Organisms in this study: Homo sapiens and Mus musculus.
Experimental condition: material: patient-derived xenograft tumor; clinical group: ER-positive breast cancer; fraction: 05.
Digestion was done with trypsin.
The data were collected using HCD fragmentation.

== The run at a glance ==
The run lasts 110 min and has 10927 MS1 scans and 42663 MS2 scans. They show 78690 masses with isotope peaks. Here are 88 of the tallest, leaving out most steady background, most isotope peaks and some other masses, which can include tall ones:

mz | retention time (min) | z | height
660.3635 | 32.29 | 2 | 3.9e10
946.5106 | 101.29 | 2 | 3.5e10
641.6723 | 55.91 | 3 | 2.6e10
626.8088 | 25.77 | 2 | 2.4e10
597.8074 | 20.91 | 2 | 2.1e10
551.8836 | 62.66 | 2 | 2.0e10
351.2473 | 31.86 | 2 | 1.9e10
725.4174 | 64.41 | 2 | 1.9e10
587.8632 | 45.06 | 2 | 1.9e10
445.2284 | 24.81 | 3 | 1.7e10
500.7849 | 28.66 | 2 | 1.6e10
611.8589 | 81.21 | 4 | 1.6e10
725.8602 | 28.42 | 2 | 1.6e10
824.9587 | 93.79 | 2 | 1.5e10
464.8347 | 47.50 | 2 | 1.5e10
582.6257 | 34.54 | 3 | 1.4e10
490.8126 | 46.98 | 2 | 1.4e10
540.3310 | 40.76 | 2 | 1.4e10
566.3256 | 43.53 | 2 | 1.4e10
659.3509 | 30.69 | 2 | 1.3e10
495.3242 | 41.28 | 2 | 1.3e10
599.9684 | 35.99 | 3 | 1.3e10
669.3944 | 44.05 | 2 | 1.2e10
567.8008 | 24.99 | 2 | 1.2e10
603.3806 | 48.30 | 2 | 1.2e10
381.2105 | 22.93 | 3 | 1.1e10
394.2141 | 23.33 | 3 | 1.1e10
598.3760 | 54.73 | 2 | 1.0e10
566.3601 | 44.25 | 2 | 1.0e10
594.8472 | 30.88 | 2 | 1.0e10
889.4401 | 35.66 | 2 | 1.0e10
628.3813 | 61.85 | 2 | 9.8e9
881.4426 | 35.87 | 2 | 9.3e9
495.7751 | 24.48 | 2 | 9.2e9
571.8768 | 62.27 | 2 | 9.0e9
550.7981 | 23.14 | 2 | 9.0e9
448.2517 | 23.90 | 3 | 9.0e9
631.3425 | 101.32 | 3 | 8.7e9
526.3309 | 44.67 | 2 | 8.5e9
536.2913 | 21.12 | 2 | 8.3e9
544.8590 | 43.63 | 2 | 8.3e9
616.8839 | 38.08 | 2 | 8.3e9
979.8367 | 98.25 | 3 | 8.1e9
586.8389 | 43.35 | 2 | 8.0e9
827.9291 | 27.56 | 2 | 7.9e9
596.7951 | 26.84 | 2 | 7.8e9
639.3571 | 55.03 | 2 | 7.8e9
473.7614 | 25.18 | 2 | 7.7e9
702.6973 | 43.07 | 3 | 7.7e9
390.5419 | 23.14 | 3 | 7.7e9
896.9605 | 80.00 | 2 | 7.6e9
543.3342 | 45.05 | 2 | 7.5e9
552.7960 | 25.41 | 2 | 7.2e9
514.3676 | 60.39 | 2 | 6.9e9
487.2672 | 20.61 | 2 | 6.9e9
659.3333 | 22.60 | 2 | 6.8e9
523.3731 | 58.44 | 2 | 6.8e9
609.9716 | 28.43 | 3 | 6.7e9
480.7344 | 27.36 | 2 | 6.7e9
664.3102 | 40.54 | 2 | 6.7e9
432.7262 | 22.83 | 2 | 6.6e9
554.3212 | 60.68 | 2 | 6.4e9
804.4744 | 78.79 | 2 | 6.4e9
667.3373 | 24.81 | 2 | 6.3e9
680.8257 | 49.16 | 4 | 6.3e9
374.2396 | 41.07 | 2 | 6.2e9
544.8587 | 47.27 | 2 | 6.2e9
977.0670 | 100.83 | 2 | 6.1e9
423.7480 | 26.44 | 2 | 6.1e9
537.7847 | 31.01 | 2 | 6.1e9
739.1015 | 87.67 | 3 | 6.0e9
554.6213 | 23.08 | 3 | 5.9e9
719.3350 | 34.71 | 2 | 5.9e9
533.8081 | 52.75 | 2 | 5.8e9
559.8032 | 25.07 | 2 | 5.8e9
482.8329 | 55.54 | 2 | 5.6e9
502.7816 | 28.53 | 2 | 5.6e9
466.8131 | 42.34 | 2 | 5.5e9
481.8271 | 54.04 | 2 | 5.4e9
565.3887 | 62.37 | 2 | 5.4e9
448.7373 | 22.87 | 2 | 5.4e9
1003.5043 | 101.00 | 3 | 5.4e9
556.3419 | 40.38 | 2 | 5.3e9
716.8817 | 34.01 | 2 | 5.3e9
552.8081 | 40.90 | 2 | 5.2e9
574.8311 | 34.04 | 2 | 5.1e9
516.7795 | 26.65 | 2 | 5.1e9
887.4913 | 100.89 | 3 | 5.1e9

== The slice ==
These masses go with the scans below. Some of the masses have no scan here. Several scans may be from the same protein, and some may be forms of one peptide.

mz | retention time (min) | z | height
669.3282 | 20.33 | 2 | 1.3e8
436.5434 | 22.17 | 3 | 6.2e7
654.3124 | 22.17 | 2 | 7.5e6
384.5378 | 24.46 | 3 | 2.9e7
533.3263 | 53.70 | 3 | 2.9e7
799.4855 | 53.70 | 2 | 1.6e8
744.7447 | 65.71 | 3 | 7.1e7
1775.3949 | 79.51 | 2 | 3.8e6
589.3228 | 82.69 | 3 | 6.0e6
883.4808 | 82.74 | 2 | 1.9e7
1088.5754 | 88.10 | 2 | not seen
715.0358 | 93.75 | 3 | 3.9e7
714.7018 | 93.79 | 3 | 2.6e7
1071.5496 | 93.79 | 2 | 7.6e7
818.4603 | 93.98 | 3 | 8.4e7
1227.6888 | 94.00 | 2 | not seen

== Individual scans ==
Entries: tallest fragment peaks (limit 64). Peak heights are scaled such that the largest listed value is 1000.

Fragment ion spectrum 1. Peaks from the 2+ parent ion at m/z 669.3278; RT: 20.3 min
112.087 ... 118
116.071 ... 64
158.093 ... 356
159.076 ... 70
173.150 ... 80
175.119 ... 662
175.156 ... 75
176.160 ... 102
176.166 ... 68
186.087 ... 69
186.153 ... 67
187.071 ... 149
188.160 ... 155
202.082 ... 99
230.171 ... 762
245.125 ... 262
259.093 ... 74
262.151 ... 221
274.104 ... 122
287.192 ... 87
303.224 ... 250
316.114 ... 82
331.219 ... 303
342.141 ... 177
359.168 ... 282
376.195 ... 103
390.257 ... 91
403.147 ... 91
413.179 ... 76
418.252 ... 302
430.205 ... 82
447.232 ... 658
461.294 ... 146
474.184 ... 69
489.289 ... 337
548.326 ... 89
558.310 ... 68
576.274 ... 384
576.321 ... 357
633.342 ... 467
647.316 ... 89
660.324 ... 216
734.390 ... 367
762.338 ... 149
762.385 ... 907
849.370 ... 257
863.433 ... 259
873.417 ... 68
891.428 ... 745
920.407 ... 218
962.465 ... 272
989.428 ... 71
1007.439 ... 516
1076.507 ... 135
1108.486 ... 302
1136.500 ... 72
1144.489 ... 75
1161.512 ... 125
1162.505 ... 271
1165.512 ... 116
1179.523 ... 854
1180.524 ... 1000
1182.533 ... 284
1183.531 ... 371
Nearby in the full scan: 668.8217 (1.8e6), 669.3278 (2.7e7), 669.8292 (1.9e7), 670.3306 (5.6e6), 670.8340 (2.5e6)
Marked peaks:
175.12  y1
262.15  y2
376.20  y3
447.23  y4
576.27  y5
762.34  y7
849.37  y8
920.41  y9
1007.44  y10
331.22  b1
418.25  b2
489.29  b3
576.32  b4
633.34  b5
762.39  b6
891.43  b7
962.47  b8
1076.51  b9
158.09  y1-NH3
245.13  y2-NH3
359.17  y3-NH3
430.21  y4-NH3
989.43  y10-H2O
558.31  b4-H2O
873.42  b7-H2O
303.22  a1
390.26  a2
461.29  a3
548.33  a4
734.39  a6
863.43  a7
660.32  parent-H2O(2+)
159.08  int. SA
186.09  int. AN
187.07  int. GE
202.08  int. NS
259.09  int. EE
274.10  int. SGE
316.11  int. GEE
403.15  int. SGEE
112.09  immonium R-NH3
230.17  cleaved tag
Leading candidate: [TMT6plex]-TSASGEEANSR
Match probability: 99%

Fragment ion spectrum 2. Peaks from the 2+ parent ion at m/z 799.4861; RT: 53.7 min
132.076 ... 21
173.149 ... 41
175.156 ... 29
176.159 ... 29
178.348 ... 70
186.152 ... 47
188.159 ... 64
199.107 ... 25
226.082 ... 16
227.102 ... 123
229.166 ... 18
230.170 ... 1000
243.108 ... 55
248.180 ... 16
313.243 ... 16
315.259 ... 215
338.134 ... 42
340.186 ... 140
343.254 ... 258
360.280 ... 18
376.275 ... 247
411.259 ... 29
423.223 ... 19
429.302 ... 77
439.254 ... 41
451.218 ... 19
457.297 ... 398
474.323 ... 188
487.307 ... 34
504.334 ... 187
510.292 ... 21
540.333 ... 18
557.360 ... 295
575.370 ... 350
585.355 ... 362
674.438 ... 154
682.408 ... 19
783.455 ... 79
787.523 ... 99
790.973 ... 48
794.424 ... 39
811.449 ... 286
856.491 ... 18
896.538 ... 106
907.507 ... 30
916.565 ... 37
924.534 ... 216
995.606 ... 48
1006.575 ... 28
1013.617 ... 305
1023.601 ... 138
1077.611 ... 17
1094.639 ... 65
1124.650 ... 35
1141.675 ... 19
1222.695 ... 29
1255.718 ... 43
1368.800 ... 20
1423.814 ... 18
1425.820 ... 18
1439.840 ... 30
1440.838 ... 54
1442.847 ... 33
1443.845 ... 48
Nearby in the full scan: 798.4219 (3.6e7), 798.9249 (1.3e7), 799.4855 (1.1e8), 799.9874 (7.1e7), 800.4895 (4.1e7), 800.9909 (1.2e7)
Marked peaks:
376.28  y1
504.33  y2
575.37  y3
674.44  y4
787.52  y5
916.57  y6
1013.62  y7
1141.68  y8
1255.72  y9
343.25  b1
457.30  b2
585.36  b3
682.41  b4
811.45  b5
924.53  b6
1023.60  b7
1094.64  b8
1222.70  b9
487.31  y2-NH3
995.61  y7-H2O
1124.65  y8-NH3
794.42  b5-NH3
907.51  b6-NH3
1006.58  b7-NH3
1077.61  b8-NH3
315.26  a1
429.30  a2
557.36  a3
783.46  a5
896.54  a6
790.97  parent-NH3(2+)
199.11  int. PE-CO
227.10  int. PE
243.11  int. NQ
340.19  int. PEL
439.25  int. PELV
510.29  int. PELVA
230.17  cleaved tag
Leading candidate: [TMT6plex]-LNQPELVAQK[TMT6plex]
Match probability: 99%

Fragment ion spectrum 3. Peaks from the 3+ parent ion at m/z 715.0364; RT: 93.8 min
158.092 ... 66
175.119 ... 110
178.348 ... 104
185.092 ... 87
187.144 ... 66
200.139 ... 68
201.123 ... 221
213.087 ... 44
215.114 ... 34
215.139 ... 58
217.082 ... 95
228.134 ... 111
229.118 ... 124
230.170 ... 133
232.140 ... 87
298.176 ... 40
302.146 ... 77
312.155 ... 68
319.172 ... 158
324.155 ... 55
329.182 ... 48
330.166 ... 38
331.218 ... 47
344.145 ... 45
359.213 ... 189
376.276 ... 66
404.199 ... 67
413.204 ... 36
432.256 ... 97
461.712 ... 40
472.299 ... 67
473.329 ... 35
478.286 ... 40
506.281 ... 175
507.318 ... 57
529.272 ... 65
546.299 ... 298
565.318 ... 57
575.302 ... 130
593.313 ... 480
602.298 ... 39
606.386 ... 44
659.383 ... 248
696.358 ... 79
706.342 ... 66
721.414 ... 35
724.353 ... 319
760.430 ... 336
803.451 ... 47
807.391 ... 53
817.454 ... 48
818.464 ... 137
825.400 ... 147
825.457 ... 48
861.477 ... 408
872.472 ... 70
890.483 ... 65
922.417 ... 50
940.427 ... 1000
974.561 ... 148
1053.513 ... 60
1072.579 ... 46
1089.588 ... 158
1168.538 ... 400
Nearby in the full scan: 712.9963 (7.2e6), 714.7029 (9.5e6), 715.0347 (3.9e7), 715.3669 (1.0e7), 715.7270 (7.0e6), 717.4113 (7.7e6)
Marked peaks:
175.12  y1
232.14  y2
319.17  y3
432.26  y4
546.30  y5
659.38  y6
760.43  y7
861.48  y8
974.56  y9
1089.59  y10
359.21  b1
506.28  b2
593.31  b3
724.35  b4
825.40  b5
940.43  b6
1053.51  b7
1168.54  b8
158.09  y1-NH3
215.11  y2-NH3
302.15  y3-NH3
529.27  y5-NH3
575.30  b3-H2O
706.34  b4-H2O
807.39  b5-H2O
922.42  b6-H2O
331.22  a1
478.29  a2
565.32  a3
696.36  a4
187.14  int. LT-CO
200.14  int. LN-CO
201.12  int. IS
215.14  int. LT
217.08  int. TD
228.13  int. LN
229.12  int. DI
312.16  int. TDI-H2O
329.18  int. TLN
330.17  int. TDI
344.15  int. DID
230.17  cleaved tag
Leading candidate: [TMT6plex]-EFSMTDIDLTTLNISGR via the M+1 peak
Match probability: 99%

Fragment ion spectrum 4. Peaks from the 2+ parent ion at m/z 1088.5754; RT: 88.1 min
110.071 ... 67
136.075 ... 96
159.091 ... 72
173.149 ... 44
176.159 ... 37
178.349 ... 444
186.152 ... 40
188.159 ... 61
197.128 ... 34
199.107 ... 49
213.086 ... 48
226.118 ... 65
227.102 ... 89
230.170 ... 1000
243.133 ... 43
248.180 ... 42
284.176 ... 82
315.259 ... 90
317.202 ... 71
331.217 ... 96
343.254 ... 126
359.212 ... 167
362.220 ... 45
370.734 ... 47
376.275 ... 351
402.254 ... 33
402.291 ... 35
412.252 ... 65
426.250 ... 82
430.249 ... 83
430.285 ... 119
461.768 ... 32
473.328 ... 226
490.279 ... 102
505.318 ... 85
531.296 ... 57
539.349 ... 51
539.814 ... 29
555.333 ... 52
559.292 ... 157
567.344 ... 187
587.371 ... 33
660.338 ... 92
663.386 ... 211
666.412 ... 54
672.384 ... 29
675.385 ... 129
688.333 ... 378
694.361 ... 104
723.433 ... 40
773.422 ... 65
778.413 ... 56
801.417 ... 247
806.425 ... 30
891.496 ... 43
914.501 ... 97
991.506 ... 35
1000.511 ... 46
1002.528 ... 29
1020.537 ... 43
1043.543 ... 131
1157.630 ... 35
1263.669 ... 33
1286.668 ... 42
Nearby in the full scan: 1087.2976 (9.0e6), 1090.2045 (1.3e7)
Marked peaks:
376.28  y1
505.32  y2
663.39  y4
778.41  y5
891.50  y6
1020.54  y7
359.21  b1
430.25  b2
559.29  b3
688.33  b4
801.42  b5
914.50  b6
1043.54  b7
1002.53  y7-H2O
331.22  a1
402.25  a2
531.30  a3
660.34  a4
773.42  a5
230.17  cleaved tag
Leading candidate: [TMT6plex]-EAEELIEIEIDGTEK[TMT6plex]
Match probability: 90%

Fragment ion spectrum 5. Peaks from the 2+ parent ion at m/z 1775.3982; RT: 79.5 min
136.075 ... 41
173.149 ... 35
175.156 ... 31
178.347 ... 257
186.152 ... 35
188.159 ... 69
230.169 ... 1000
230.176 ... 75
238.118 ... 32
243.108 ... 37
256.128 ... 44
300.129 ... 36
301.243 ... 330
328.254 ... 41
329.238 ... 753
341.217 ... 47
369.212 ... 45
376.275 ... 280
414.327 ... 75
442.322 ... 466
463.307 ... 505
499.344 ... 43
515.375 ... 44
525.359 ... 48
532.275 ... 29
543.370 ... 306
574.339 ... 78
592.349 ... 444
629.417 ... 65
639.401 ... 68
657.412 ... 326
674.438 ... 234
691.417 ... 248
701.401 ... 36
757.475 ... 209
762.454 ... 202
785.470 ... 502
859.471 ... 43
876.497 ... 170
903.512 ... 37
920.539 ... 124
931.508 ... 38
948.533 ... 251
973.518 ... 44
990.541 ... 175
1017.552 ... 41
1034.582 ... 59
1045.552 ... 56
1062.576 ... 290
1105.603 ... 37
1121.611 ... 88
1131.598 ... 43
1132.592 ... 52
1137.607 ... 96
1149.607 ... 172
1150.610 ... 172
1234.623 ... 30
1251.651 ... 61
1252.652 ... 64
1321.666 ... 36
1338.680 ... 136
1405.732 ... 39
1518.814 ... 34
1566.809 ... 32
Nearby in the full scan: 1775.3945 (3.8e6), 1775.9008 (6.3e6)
Marked peaks:
376.28  y1
463.31  y2
592.35  y3
691.42  y4
762.45  y5
876.50  y6
990.54  y7
1137.61  y8
1251.65  y9
1338.68  y10
329.24  b1
442.32  b2
543.37  b3
657.41  b4
785.47  b5
948.53  b6
1062.58  b7
1149.61  b8
574.34  y3-H2O
859.47  y6-NH3
973.52  y7-NH3
1234.62  y9-NH3
1321.67  y10-NH3
525.36  b3-H2O
639.40  b4-H2O
931.51  b6-NH3
1045.55  b7-NH3
1131.60  b8-H2O
1132.59  b8-NH3
301.24  a1
414.33  a2
515.38  a3
629.42  a4
757.48  a5
920.54  a6
1034.58  a7
1121.61  a8
238.12  int. PTG-H2O
243.11  int. NQ
256.13  int. PTG
300.13  int. NNA
369.21  int. PTGL
532.28  int. PTGLY
136.08  immonium Y
230.17  cleaved tag
1150.61  b8 iso1
1252.65  y9 iso1
Leading candidate: [TMT6plex]-VITNQYNSPTGLYSSENISNFNNAVESK[TMT6plex] via the M+1 peak
Match probability: 95%

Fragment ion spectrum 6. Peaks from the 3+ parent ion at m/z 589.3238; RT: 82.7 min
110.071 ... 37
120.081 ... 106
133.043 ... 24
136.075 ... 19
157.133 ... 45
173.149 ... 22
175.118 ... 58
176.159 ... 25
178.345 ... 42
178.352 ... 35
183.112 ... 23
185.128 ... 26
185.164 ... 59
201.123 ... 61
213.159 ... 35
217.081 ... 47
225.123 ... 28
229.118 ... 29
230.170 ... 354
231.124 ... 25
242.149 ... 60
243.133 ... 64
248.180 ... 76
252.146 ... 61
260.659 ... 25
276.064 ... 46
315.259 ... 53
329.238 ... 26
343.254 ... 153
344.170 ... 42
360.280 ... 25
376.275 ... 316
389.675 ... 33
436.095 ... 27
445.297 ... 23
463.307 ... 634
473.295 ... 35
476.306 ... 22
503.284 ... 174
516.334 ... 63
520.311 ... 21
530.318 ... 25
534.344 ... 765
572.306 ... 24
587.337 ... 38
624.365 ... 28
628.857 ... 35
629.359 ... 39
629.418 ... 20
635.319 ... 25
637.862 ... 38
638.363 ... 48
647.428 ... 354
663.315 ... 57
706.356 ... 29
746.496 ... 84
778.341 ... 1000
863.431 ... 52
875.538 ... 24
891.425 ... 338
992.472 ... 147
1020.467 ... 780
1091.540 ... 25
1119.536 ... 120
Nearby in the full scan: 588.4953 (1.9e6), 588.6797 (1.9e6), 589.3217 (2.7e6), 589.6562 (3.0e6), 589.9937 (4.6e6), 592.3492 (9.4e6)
Marked peaks:
376.28  y1
463.31  y2
534.34  y3
647.43  y4
746.50  y5
875.54  y6
343.25  b1
503.28  b2
663.32  b3
778.34  b4
891.43  b5
1020.47  b6
1119.54  b7
445.30  y2-H2O
516.33  y3-H2O
629.42  y4-H2O
315.26  a1
635.32  a3
863.43  a5
992.47  a6
1091.54  a7
157.13  int. LA-CO
185.13  int. LA
185.16  int. VL-CO
201.12  int. DL-CO
213.16  int. VL
225.12  int. LE-H2O
229.12  int. DL
243.13  int. LE
276.06  int. C[Carbamidomethyl]D
436.10  int. C[Carbamidomethyl]C[Carbamidomethyl]D
133.04  immonium C(cam)
230.17  cleaved tag
Leading candidate: [TMT6plex]-IC[Carbamidomethyl]C[Carbamidomethyl]DLEVLASK[TMT6plex]
Match probability: 99%

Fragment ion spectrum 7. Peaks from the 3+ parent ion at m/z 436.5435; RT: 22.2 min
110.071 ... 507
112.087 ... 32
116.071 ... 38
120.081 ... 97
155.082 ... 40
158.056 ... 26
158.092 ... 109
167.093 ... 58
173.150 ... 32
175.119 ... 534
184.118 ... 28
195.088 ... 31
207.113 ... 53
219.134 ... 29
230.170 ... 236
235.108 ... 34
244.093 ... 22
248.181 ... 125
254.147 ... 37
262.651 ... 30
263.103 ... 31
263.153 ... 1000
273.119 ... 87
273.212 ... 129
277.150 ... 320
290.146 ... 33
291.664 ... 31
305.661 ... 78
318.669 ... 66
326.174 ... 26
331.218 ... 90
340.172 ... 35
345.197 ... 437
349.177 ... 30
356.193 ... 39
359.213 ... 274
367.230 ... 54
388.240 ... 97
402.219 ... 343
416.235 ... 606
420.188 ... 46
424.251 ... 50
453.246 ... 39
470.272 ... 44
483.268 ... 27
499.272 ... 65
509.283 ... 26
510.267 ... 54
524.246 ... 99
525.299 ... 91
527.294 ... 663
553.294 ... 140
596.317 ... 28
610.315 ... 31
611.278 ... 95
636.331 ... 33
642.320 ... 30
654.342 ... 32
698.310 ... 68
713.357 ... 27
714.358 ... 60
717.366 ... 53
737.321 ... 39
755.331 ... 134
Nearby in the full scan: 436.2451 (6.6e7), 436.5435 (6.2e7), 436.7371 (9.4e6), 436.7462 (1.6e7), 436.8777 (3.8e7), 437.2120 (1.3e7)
Marked peaks:
175.12  y1
290.15  y2
524.25  y4
611.28  y5
698.31  y6
755.33  y7
359.21  b1
416.24  b2
553.29  b3
277.15  b3(2+)
610.32  b4
305.66  b4(2+)
349.18  b5(2+)
158.09  y1-NH3
273.12  y2-NH3
420.19  y3-NH3
737.32  y7-H2O
340.17  b5-H2O(2+)
331.22  a1
388.24  a2
525.30  a3
167.09  int. GH-CO
195.09  int. GH
207.11  int. SF-CO
235.11  int. SF
263.10  int. FD
110.07  immonium H
112.09  immonium R-NH3
120.08  immonium F
230.17  cleaved tag
Leading candidate: [TMT6plex]-EGHGSSSFDR
Match probability: 99%

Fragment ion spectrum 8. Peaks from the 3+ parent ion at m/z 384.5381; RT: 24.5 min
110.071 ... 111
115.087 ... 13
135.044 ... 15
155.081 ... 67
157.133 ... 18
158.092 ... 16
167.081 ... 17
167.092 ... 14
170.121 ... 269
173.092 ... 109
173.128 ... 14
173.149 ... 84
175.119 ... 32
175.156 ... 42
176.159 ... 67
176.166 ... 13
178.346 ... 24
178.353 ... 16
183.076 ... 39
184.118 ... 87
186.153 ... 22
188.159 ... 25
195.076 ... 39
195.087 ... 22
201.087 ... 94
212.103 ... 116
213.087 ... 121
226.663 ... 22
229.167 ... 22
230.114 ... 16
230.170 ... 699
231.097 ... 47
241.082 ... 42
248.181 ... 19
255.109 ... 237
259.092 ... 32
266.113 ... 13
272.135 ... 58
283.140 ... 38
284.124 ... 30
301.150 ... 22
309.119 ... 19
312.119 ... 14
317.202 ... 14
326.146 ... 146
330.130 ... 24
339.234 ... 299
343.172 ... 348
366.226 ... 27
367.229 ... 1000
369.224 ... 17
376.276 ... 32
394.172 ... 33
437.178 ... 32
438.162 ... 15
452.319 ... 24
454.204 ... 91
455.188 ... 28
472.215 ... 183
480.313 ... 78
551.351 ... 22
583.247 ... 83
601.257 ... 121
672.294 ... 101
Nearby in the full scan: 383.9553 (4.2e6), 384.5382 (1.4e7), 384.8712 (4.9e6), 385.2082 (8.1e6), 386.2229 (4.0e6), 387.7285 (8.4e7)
Marked peaks:
175.12  y1
272.14  y2
343.17  y3
472.22  y4
601.26  y5
672.29  y6
367.23  b1
184.12  b1(2+)
480.31  b2
551.35  b3
158.09  y1-NH3
255.11  y2-NH3
326.15  y3-NH3
454.20  y4-H2O
455.19  y4-NH3
583.25  y5-H2O
339.23  a1
452.32  a2
173.09  int. AE-CO
183.08  int. AE-H2O
201.09  int. AE
231.10  int. EE-CO
241.08  int. EE-H2O
259.09  int. EE
312.12  int. AEE-H2O
330.13  int. AEE
110.07  immonium H
230.17  cleaved tag
Leading candidate: [TMT6plex]-HIAEEAD[Dehydrated]R
Match probability: 90%

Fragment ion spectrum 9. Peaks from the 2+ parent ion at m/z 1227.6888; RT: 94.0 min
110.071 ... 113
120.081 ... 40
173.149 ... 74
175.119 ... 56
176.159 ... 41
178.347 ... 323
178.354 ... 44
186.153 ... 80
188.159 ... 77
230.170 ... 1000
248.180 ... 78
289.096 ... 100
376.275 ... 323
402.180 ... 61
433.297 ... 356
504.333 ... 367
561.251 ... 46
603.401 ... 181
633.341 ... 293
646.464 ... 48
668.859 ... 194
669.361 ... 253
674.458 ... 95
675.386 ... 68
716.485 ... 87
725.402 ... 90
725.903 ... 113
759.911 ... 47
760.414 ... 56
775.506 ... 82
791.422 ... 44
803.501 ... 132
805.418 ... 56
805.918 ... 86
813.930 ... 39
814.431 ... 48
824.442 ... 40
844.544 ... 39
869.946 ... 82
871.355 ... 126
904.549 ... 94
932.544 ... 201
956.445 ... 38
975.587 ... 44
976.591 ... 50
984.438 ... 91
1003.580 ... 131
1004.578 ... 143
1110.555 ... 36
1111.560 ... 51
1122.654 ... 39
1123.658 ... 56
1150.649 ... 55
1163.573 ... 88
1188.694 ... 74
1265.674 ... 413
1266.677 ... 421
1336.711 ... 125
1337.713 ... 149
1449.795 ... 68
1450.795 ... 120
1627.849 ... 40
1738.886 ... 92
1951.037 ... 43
Marked peaks:
376.28  y1
433.30  y2
504.33  y3
603.40  y4
716.49  y5
844.54  y6
1004.58  y7
1188.69  y9
1450.80  y11
725.90  y11(2+)
674.46  b2
803.50  b3
932.54  b4
1003.58  b5
1150.65  b6
1265.67  b7
1336.71  b8
668.86  b8(2+)
1449.80  b9
725.40  b9(2+)
805.42  b10(2+)
646.46  a2
775.51  a3
904.55  a4
975.59  a5
1122.65  a6
289.10  int. C[Carbamidomethyl]Q
402.18  int. IC[Carbamidomethyl]Q
120.08  immonium F
230.17  cleaved tag
669.36  b8(2+) iso1
805.92  b10(2+) iso1
976.59  a5 iso1
1123.66  a6 iso1
1266.68  b7 iso1
1337.71  b8 iso1
Leading candidate: [TMT6plex]-SK[TMT6plex]EEAFDAIC[Carbamidomethyl]QLVAGK[TMT6plex] via the M+1 peak
Match probability: 99%

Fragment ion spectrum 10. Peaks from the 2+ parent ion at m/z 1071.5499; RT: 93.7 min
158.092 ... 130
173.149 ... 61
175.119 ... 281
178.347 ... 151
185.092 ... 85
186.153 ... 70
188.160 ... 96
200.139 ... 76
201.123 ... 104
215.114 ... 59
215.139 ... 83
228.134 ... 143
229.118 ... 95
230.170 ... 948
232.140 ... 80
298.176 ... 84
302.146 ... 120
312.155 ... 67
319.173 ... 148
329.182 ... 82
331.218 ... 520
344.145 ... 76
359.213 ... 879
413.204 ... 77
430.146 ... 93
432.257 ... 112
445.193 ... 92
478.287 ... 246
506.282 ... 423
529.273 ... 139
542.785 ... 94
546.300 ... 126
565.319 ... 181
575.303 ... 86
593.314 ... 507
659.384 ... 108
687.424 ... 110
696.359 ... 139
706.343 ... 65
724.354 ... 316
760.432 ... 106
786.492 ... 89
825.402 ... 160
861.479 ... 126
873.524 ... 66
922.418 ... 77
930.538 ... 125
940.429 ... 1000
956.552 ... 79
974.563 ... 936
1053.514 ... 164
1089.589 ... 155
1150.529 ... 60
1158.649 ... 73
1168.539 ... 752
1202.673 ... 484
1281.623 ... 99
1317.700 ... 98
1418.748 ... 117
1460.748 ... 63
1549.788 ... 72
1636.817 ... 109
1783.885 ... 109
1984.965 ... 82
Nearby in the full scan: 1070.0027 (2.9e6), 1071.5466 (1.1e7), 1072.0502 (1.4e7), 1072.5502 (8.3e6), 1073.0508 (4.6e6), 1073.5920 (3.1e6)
Marked peaks:
175.12  y1
232.14  y2
319.17  y3
432.26  y4
546.30  y5
659.38  y6
760.43  y7
861.48  y8
974.56  y9
1089.59  y10
1202.67  y11
1317.70  y12
1418.75  y13
1549.79  y14
1636.82  y15
1783.89  y16
359.21  b1
506.28  b2
593.31  b3
724.35  b4
825.40  b5
940.43  b6
1053.51  b7
1168.54  b8
1281.62  b9
158.09  y1-NH3
215.11  y2-NH3
302.15  y3-NH3
529.27  y5-NH3
956.55  y9-H2O
575.30  b3-H2O
706.34  b4-H2O
922.42  b6-H2O
1150.53  b8-H2O
331.22  a1
478.29  a2
565.32  a3
696.36  a4
200.14  int. LN-CO
201.12  int. IS
215.14  int. LT
228.13  int. LN
229.12  int. DI
329.18  int. TLN
344.15  int. DID
445.19  int. TDID
230.17  cleaved tag
Leading candidate: [TMT6plex]-EFSMTDIDLTTLNISGR
Match probability: 99%
Probable co-eluting peptide: [TMT6plex]-LVSSAVSPSIIPQEDPSQQFLQQSLER, 3+, precursor 1071.57. Ions: b5 687.42, b6 786.49, b7 873.52, y12 1460.75

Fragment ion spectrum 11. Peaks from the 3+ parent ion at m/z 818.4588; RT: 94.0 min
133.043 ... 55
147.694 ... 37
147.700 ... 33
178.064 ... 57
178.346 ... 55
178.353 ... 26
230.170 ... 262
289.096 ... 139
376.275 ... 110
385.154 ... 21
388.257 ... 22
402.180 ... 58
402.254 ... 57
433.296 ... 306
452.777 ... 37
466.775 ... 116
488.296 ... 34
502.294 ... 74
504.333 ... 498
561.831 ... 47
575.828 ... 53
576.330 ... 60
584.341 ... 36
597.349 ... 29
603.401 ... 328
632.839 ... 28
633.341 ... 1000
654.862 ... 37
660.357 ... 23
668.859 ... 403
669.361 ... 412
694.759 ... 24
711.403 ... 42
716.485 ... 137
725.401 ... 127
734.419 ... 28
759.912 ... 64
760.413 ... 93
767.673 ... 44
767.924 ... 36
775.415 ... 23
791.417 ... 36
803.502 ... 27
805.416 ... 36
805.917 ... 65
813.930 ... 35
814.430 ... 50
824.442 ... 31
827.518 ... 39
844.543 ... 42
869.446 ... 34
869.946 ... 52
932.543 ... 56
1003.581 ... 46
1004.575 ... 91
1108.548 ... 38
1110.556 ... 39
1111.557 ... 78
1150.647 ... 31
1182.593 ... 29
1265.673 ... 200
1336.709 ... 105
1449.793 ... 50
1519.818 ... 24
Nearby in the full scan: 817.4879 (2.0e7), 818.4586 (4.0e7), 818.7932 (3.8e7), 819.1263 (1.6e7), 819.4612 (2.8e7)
Marked peaks:
376.28  y1
433.30  y2
504.33  y3
603.40  y4
716.49  y5
844.54  y6
1004.58  y7
803.50  b3
402.25  b3(2+)
932.54  b4
466.78  b4(2+)
1003.58  b5
502.29  b5(2+)
1150.65  b6
575.83  b6(2+)
1265.67  b7
633.34  b7(2+)
1336.71  b8
668.86  b8(2+)
1449.79  b9
725.40  b9(2+)
805.42  b10(2+)
869.45  b11(2+)
827.52  y6-NH3
289.10  int. C[Carbamidomethyl]Q
402.18  int. IC[Carbamidomethyl]Q
133.04  immonium C(cam)
230.17  cleaved tag
576.33  b6(2+) iso1
669.36  b8(2+) iso1
805.92  b10(2+) iso1
869.95  b11(2+) iso1
Leading candidate: [TMT6plex]-SK[TMT6plex]EEAFDAIC[Carbamidomethyl]QLVAGK[TMT6plex]
Match probability: 99%

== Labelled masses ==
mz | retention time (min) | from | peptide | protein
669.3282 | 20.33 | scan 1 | [TMT6plex]-TSASGEEANSR | Pdlim1
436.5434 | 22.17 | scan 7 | [TMT6plex]-EGHGSSSFDR | PRPF38B
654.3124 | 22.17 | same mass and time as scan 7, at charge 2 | [TMT6plex]-EGHGSSSFDR | PRPF38B
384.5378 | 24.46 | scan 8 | [TMT6plex]-HIAEEAD[Dehydrated]R | TPM3 (or a close relative)
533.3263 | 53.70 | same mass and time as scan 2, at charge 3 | [TMT6plex]-LNQPELVAQK[TMT6plex] | GABPA
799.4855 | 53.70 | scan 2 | [TMT6plex]-LNQPELVAQK[TMT6plex] | GABPA
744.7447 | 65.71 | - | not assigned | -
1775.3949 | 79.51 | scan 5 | [TMT6plex]-VITNQYNSPTGLYSSENISNFNNAVESK[TMT6plex] via the M+1 peak | Pdlim1
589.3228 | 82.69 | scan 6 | [TMT6plex]-IC[Carbamidomethyl]C[Carbamidomethyl]DLEVLASK[TMT6plex] | Pccb
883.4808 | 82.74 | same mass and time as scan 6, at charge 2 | [TMT6plex]-IC[Carbamidomethyl]C[Carbamidomethyl]DLEVLASK[TMT6plex] | Pccb
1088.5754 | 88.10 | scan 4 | [TMT6plex]-EAEELIEIEIDGTEK[TMT6plex] | GABPA
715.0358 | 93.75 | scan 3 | [TMT6plex]-EFSMTDIDLTTLNISGR via the M+1 peak | GABPA
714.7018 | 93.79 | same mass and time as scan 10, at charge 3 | [TMT6plex]-EFSMTDIDLTTLNISGR | GABPA
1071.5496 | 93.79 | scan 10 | [TMT6plex]-EFSMTDIDLTTLNISGR | GABPA
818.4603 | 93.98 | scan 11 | [TMT6plex]-SK[TMT6plex]EEAFDAIC[Carbamidomethyl]QLVAGK[TMT6plex] | TPPP3
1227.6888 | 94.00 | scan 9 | [TMT6plex]-SK[TMT6plex]EEAFDAIC[Carbamidomethyl]QLVAGK[TMT6plex] via the M+1 peak | TPPP3

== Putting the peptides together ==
- Scans 1 and 5: 2 peptides of PDZ and LIM domain protein 1 (Pdlim1, O70400, Mus musculus). These scans cover residues 137-175 of its 327 residues.
- Scans 2, 3, 4 and 10: 3 peptides of GA-binding protein alpha chain (GABPA, Q06546). These scans cover residues 5-19, 204-220 and 350-359 of its 454 residues.